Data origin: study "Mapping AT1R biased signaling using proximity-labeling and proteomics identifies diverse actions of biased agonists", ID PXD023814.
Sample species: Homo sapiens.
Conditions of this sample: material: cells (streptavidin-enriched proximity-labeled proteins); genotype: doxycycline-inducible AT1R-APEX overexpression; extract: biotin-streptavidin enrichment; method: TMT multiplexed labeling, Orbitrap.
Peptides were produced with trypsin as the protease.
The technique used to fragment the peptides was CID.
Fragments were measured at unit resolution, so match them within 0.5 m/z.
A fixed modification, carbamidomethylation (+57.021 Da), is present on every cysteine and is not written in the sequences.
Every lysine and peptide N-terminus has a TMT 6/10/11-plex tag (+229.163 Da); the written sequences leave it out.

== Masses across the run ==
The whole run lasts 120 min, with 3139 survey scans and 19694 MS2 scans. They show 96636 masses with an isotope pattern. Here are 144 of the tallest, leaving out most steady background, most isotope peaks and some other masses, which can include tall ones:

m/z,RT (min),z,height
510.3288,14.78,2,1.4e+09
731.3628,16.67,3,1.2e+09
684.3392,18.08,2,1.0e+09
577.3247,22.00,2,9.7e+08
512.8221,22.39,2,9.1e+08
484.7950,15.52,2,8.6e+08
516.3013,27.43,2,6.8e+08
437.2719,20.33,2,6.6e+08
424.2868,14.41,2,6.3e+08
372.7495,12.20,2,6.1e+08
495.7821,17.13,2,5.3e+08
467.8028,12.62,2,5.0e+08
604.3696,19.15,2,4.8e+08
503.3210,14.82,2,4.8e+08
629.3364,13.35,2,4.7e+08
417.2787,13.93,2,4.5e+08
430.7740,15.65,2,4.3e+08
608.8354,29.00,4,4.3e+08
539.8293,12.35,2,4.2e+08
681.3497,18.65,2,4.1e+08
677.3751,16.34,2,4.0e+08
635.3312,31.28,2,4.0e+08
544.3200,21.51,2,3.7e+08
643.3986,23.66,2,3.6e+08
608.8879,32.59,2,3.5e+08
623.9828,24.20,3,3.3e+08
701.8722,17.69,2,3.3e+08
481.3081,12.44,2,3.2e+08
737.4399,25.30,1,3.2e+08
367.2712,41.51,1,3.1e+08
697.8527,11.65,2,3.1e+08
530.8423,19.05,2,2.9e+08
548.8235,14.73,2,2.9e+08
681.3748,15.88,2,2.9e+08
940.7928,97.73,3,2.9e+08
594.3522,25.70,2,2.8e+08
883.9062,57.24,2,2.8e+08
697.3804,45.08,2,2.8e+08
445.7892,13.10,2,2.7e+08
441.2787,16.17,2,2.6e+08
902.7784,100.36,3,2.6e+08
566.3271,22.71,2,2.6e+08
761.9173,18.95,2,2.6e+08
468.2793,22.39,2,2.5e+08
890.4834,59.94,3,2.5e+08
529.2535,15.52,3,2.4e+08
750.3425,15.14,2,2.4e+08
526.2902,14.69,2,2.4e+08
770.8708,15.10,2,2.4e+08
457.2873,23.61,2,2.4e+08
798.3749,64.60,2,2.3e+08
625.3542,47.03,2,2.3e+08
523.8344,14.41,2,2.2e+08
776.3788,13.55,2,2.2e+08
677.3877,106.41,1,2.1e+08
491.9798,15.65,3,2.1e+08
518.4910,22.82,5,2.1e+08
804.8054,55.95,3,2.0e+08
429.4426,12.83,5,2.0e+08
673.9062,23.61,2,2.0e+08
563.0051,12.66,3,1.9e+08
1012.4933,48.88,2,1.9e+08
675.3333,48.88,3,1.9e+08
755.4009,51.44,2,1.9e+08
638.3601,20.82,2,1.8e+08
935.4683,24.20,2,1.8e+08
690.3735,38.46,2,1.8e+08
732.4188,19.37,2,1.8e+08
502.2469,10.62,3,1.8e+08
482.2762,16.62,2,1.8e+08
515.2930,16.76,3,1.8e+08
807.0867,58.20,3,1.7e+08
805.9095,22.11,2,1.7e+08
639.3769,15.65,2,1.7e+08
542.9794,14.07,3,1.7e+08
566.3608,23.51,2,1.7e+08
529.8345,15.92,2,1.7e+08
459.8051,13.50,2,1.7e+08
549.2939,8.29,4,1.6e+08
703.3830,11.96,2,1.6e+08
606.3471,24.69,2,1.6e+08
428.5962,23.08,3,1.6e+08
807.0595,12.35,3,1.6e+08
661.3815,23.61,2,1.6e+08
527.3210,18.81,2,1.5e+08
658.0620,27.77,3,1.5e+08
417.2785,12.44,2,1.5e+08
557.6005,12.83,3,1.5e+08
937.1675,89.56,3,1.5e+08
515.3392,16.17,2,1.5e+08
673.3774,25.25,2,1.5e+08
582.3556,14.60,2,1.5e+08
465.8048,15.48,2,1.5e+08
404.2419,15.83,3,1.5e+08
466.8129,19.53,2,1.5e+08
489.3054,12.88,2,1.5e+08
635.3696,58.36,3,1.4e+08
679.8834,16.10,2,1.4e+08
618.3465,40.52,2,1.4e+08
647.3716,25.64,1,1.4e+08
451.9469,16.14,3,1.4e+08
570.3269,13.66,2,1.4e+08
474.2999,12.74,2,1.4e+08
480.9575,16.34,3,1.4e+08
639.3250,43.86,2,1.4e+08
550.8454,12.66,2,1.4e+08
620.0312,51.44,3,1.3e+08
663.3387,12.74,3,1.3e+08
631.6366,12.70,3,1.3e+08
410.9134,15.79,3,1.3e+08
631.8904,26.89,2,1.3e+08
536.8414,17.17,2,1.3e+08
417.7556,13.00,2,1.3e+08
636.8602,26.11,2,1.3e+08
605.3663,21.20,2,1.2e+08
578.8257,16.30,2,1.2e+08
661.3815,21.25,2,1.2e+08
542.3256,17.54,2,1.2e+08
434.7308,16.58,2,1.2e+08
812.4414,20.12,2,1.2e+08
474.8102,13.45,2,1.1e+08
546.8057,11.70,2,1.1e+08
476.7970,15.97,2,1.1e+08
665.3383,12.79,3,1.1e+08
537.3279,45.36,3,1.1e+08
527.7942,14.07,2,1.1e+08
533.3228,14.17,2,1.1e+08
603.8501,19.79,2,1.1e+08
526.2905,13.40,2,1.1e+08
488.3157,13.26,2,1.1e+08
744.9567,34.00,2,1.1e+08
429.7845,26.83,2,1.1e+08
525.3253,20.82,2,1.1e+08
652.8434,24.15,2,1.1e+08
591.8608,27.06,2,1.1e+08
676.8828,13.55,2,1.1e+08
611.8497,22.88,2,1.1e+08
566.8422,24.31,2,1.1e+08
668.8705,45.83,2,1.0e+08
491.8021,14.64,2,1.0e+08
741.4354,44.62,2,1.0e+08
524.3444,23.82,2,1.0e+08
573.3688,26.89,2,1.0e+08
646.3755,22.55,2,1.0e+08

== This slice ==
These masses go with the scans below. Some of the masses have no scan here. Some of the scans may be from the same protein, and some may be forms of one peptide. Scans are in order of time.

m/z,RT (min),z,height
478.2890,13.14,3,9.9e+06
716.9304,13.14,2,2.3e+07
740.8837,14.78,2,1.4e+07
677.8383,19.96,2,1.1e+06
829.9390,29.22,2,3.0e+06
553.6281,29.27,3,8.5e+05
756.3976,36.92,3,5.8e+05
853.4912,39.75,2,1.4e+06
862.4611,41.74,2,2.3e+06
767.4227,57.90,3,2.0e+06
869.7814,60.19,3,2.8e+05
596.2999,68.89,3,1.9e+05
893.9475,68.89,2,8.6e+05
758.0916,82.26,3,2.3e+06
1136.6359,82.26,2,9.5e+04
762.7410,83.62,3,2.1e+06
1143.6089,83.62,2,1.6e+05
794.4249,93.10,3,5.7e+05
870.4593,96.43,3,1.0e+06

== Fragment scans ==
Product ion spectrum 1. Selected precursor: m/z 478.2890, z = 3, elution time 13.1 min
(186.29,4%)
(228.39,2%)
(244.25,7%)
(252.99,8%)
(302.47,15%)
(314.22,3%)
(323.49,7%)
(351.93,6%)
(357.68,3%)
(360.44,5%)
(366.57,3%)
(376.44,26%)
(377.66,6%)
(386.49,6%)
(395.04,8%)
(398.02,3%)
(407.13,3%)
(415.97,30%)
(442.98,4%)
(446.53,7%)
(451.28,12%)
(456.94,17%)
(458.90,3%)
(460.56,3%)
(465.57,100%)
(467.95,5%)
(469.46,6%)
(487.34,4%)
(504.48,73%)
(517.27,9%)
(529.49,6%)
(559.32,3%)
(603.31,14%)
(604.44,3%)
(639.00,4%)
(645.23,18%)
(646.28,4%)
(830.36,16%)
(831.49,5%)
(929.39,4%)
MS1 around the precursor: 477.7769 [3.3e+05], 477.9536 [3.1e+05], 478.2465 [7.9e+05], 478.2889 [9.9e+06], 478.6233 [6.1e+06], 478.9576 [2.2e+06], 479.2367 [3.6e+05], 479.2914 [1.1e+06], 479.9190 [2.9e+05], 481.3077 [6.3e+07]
Assignment: TSVQGQVQK
Match confidence: firm
Source protein: BMP-2-inducible protein kinase (BMP2K, Q9NSY1)
Ions assigned:
252.99  y2^2
302.47  y3^2
314.22  b4-18^2
415.97  b6^2
458.90  y6^2
465.57  b7^2
504.48  y2
517.27  b3
603.31  y3
604.44  y3 iso1
645.23  b4
646.28  b4 iso1
830.36  b6
831.49  b6 iso1
929.39  b7

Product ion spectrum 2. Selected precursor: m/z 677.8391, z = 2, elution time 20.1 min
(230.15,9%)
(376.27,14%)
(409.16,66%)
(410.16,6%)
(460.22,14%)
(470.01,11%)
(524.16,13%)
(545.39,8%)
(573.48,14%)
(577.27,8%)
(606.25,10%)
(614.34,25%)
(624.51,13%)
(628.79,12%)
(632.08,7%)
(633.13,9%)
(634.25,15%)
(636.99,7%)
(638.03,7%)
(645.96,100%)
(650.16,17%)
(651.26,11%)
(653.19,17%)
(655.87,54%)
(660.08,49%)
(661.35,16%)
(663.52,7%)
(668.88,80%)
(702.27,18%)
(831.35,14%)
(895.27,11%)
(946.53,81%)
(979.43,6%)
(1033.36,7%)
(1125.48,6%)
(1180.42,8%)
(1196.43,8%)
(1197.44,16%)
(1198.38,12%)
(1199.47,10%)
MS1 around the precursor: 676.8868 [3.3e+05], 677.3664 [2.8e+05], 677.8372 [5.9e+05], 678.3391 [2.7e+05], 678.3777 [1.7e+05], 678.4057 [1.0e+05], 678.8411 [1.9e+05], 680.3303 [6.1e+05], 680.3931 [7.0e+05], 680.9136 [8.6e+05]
Assignment: TEIEEDSFR
Match confidence: firm
Source protein: Tumor necrosis factor receptor superfamily member 11A (TNFRSF11A, Q9Y6Q6)
Ions assigned:
409.16  y3
410.16  y3 iso1
460.22  b2
524.16  y4
545.39  a3
653.19  y5
668.88  p-18^2
702.27  b4
831.35  b5
895.27  y7
946.53  b6
1033.36  b7
1180.42  b8

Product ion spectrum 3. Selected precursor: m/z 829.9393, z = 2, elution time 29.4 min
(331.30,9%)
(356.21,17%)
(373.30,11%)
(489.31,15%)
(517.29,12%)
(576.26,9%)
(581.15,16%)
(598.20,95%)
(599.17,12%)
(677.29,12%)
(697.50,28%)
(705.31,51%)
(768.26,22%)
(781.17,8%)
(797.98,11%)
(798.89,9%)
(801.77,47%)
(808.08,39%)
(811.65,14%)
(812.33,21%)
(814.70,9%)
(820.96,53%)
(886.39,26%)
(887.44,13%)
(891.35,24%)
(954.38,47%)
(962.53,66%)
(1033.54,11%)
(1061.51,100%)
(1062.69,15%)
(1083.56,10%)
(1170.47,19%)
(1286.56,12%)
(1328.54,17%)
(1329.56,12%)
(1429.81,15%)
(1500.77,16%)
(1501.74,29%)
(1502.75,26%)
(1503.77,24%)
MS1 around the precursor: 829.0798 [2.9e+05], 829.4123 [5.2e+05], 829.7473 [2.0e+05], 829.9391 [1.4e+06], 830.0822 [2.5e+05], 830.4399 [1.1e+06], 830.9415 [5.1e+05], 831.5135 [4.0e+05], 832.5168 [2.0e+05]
Assignment: TGTSEWAVPQPTR
Match confidence: firm
Source protein: Intersectin-2 (ITSN2, Q9NZM3)
Ions assigned:
331.30  b1
373.30  y3
489.31  b3
576.26  b4
581.15  y5-17
598.20  y5
599.17  y5 iso1
677.29  a5
697.50  y6
705.31  b5
768.26  y7
820.96  p-18^2
891.35  b6
954.38  y8
962.53  b7
1061.51  b8
1062.69  b8 iso1
1083.56  y9
1170.47  y10
1286.56  b10
1328.54  y12
1329.56  y12 iso1

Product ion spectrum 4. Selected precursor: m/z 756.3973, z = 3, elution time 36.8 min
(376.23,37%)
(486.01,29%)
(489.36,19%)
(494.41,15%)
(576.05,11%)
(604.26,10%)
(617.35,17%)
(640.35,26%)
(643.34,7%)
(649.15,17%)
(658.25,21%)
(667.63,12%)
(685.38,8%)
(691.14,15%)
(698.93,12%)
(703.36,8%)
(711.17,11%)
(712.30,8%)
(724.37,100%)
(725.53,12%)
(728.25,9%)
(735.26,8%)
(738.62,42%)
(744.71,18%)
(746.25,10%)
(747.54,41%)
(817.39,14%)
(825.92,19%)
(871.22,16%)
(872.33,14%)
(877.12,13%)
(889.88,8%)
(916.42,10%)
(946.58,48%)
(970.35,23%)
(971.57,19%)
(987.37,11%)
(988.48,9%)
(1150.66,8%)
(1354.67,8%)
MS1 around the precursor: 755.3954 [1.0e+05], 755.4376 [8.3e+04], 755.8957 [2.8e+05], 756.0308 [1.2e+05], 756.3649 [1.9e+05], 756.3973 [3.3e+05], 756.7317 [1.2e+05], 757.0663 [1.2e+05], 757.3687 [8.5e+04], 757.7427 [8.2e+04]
Assignment: CLTSPQAYENQEQLK
Match confidence: firm
Source protein: Sodium/hydrogen exchanger 6 (SLC9A6, Q92581)
Ions assigned:
376.23  y1
489.36  y2
494.41  b7^2
576.05  b8^2
604.26  b3
617.35  y3
640.35  b9^2
691.14  b4
746.25  y4
825.92  b12^2
889.88  b13^2
916.42  b6
946.58  b14^2
987.37  b7
1150.66  b8

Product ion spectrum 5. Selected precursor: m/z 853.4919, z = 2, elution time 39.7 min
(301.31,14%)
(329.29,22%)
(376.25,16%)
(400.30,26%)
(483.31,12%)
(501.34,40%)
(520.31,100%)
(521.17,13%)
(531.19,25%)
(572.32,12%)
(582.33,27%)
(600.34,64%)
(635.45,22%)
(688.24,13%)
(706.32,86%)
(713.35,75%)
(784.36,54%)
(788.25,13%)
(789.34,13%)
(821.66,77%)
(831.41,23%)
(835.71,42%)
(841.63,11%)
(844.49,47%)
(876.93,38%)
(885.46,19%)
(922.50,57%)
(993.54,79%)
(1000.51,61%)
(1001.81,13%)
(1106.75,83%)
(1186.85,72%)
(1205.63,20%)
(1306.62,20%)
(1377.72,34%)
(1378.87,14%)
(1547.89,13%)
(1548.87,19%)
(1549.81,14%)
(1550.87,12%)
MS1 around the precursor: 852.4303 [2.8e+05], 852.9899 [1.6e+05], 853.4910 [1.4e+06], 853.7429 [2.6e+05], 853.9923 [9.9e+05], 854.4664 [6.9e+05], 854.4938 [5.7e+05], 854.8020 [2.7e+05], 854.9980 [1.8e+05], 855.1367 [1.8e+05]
Assignment: VATVLATDADSGK
Match confidence: firm
Source protein: Protocadherin-7 (PCDH7, O60245)
Ions assigned:
301.31  a1
329.29  b1
376.25  y1
400.30  b2
483.31  b3-18
501.34  b3
520.31  y3
521.17  y3 iso1
572.32  a4
582.33  b4-18
600.34  b4
635.45  y4
688.24  y5-18
706.32  y5
713.35  b5
784.36  b6
821.66  y6
844.49  p-18^2
885.46  b7
922.50  y7
993.54  y8
1000.51  b8
1106.75  y9
1186.85  b10
1205.63  y10
1306.62  y11
1377.72  y12
1378.87  y12 iso1

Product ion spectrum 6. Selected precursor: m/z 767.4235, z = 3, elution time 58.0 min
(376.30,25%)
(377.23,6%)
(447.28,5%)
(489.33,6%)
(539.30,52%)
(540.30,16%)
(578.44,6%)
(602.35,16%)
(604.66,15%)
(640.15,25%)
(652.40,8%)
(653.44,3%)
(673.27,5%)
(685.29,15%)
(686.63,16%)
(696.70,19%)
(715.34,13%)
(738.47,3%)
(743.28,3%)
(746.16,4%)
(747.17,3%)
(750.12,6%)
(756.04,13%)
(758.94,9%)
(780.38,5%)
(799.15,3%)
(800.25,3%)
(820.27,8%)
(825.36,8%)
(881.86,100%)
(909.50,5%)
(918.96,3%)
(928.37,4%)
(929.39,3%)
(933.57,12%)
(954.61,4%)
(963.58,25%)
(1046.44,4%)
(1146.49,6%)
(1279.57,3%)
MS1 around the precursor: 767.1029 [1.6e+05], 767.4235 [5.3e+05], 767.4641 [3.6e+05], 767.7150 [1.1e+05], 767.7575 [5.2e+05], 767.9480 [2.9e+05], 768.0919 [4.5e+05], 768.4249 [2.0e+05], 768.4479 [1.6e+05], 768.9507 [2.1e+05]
Assignment: ETYNTQQLALEQLYK
Match confidence: good
Source protein: Intersectin-2 (ITSN2, Q9NZM3)
Ions assigned:
376.30  y1
377.23  y1 iso1
539.30  y2
540.30  y2 iso1
604.66  b8^2
640.15  b9^2
652.40  y3
653.44  y3 iso1
696.70  b10^2
780.38  y4
881.86  b13^2
909.50  y5

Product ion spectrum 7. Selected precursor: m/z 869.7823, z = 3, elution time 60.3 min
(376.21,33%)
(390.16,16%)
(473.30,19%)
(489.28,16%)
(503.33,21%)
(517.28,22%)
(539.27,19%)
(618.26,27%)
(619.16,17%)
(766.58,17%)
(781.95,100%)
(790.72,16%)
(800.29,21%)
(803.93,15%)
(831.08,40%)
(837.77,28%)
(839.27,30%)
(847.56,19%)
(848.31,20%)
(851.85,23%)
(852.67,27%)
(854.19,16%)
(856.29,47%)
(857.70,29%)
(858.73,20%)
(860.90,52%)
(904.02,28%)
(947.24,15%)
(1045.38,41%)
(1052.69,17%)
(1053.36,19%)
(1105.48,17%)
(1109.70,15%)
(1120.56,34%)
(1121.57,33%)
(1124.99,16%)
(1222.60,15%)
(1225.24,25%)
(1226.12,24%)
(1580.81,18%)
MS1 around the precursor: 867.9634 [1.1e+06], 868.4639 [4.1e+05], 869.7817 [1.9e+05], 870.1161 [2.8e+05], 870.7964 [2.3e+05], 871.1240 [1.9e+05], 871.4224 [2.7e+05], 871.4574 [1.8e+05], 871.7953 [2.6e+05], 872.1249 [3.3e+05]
Assignment: CLPSNEDKEEFPLCALAR
Match confidence: good
Source protein: F-box only protein 17 (FBXO17, Q96EF6)
Ions assigned:
390.16  b1
503.33  b2
539.27  y9^2
766.58  b9^2
781.95  y11^2
800.29  y7
831.08  b10^2
839.27  y12^2
904.02  y13^2
947.24  y8
1045.38  b7
1053.36  y16^2
1109.70  y17^2
1124.99  b15^2

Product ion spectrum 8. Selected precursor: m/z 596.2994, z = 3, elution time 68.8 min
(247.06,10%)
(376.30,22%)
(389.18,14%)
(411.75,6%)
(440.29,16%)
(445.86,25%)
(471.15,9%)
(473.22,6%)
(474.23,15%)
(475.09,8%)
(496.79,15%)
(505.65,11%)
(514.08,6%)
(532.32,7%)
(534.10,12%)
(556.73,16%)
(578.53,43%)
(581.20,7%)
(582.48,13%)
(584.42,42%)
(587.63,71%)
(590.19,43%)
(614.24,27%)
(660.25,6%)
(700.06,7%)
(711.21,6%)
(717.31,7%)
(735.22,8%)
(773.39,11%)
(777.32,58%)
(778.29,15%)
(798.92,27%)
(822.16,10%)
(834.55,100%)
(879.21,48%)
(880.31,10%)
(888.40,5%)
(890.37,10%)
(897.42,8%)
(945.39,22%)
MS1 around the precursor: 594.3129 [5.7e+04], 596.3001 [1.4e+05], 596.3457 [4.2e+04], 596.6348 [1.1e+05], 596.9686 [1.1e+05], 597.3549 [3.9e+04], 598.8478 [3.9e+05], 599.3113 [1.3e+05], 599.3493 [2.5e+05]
Assignment: AALEYLGSFDHYAT
Match confidence: good
Source protein: Receptor-type tyrosine-protein phosphatase F (PTPRF, P10586) (or a close relative)
Ions assigned:
411.75  y7-18^2
440.29  y8-18^2
473.22  y4-18
474.23  b7^2
496.79  y9-18^2
505.65  y9^2
578.53  y10-18^2
582.48  b9-18^2
587.63  y10^2
590.19  p-18^3
614.24  b4
717.31  b11^2
735.22  y6-18 or y13-18^2
777.32  b5
778.29  b5 iso1
798.92  b12^2
834.55  b13^2
890.37  b6
897.42  y8

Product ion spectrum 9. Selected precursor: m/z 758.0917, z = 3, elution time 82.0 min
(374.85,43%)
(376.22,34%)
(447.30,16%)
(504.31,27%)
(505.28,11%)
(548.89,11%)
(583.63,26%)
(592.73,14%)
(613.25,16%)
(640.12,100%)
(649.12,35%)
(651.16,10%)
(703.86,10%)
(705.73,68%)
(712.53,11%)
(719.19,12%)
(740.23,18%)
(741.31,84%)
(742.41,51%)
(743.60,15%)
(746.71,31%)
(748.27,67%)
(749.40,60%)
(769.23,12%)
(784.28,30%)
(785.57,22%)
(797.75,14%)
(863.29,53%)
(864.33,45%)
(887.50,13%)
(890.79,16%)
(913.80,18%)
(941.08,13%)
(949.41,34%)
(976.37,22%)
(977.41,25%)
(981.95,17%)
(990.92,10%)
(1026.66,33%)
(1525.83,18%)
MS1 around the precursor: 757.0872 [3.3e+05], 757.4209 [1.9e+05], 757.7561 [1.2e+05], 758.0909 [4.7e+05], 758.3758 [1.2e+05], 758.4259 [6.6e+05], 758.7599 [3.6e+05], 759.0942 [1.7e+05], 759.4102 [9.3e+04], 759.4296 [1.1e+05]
Assignment: GNVLQPEESLLDPFGAK
Match confidence: firm
Source protein: BMP-2-inducible protein kinase (BMP2K, Q9NSY1)
Ions assigned:
374.85  y5^2
376.22  y1
447.30  y2
504.31  y3
505.28  y3 iso1
548.89  b8^2
592.73  b9^2
613.25  b4
649.12  b10^2
651.16  y4
705.73  b11^2
741.31  b5
742.41  b5 iso1
748.27  y5
863.29  y6
913.80  b15^2
949.41  b16^2 or b7-18
976.37  y7

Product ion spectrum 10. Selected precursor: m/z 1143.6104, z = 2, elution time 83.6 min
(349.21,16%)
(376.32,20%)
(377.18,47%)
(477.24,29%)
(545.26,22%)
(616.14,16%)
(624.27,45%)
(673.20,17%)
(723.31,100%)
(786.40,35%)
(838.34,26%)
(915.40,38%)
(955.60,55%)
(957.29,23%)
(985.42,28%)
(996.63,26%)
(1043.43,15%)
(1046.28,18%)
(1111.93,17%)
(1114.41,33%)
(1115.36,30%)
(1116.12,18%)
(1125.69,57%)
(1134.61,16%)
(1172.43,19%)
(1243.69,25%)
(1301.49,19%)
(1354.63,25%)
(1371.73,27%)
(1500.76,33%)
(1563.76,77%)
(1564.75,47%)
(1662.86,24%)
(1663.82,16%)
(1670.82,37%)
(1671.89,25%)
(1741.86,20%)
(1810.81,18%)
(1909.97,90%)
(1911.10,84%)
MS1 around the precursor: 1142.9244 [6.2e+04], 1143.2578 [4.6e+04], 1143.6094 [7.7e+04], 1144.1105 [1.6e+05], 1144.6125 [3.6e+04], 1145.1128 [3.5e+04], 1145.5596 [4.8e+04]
Assignment: FPAAGLEQEEFDVFTK
Match confidence: firm
Source protein: BMP-2-inducible protein kinase (BMP2K, Q9NSY1)
Ions assigned:
349.21  a1
376.32  y1
377.18  b1
477.24  y2
545.26  b3
616.14  b4
624.27  y3
673.20  b5
723.31  y4
786.40  b6
838.34  y5
915.40  b7
955.60  y15^2
985.42  y6
1043.43  b8
1114.41  y7
1115.36  y7 iso1
1134.61  p-18^2
1172.43  b9
1243.69  y8
1301.49  b10
1354.63  y9-17
1371.73  y9
1500.76  y10
1563.76  b12
1564.75  b12 iso1
1662.86  b13
1663.82  b13 iso1
1670.82  y12
1671.89  y12 iso1
1741.86  y13
1909.97  y15
1911.10  y15 iso1

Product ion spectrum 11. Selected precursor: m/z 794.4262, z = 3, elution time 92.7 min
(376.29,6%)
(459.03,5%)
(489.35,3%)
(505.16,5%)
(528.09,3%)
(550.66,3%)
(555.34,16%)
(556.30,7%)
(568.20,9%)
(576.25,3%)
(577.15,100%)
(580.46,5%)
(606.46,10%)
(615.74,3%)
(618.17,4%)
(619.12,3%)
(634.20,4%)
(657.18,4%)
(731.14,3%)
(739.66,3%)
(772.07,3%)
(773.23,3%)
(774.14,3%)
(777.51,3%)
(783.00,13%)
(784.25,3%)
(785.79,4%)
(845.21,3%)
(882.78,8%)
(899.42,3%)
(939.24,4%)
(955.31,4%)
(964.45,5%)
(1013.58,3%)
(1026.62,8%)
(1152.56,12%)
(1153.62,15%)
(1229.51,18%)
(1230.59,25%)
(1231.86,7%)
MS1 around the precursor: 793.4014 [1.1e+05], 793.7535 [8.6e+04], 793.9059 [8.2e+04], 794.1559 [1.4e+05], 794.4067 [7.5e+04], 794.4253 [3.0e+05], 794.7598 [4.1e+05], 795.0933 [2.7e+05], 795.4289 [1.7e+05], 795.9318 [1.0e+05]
Assignment: LVLPMDDSEPPLNLLDNTR
Match confidence: firm
Source protein: Sodium/hydrogen exchanger 6 (SLC9A6, Q92581)
Ions assigned:
505.16  y4
555.34  b3
556.30  b3 iso1
568.20  y10-17^2 or y10-18^2
577.15  y10^2
606.46  b9-18^2
618.17  y5
1013.58  b7
1152.56  y10
1229.51  b9

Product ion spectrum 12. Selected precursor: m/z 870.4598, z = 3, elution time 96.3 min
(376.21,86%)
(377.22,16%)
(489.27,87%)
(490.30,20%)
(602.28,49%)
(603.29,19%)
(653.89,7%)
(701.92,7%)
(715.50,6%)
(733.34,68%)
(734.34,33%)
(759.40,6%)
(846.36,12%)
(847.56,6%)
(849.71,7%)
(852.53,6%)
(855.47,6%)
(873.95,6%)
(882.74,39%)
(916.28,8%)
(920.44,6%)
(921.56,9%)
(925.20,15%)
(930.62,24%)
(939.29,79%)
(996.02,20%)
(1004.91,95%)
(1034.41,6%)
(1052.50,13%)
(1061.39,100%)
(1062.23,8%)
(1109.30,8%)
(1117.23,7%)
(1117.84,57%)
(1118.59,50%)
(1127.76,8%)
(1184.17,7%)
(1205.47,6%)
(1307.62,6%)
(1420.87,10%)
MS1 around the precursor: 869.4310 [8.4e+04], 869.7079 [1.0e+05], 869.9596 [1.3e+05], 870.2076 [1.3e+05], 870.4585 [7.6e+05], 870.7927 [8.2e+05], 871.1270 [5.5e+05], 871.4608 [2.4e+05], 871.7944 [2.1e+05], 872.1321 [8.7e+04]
Assignment: none found

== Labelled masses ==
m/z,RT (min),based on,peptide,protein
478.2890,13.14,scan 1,TSVQGQVQK,BMP2K
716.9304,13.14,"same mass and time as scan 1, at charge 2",TSVQGQVQK,BMP2K
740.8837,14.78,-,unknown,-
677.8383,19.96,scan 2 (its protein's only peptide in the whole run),TEIEEDSFR,TNFRSF11A (rests on one peptide)
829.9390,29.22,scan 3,TGTSEWAVPQPTR,ITSN2
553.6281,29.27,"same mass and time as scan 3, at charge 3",TGTSEWAVPQPTR,ITSN2
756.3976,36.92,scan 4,CLTSPQAYENQEQLK,SLC9A6
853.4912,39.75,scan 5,VATVLATDADSGK,PCDH7
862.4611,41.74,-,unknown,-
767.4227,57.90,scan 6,ETYNTQQLALEQLYK,ITSN2
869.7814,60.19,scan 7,CLPSNEDKEEFPLCALAR,FBXO17
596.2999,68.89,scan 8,AALEYLGSFDHYAT,PTPRF (or a close relative)
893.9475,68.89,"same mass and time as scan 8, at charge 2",AALEYLGSFDHYAT,PTPRF (or a close relative)
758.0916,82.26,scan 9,GNVLQPEESLLDPFGAK,BMP2K
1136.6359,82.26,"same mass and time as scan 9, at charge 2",GNVLQPEESLLDPFGAK,BMP2K
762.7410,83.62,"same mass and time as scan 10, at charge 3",FPAAGLEQEEFDVFTK,BMP2K
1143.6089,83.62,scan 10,FPAAGLEQEEFDVFTK,BMP2K
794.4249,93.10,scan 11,LVLPMDDSEPPLNLLDNTR,SLC9A6
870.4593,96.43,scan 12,unknown,-

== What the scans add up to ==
- Scans 1, 9 and 10: 3 peptides of BMP-2-inducible protein kinase (BMP2K, Q9NSY1). These scans cover residues 727-735, 885-900 and 1056-1072 of its 1161 residues.
- Scans 3 and 6: 2 peptides of Intersectin-2 (ITSN2, Q9NZM3). These scans cover residues 233-245 and 652-666 of its 1697 residues.
- Scans 4 and 11: 2 peptides of Sodium/hydrogen exchanger 6 (SLC9A6, Q92581). These scans cover residues 603-617 and 679-697 of its 701 residues.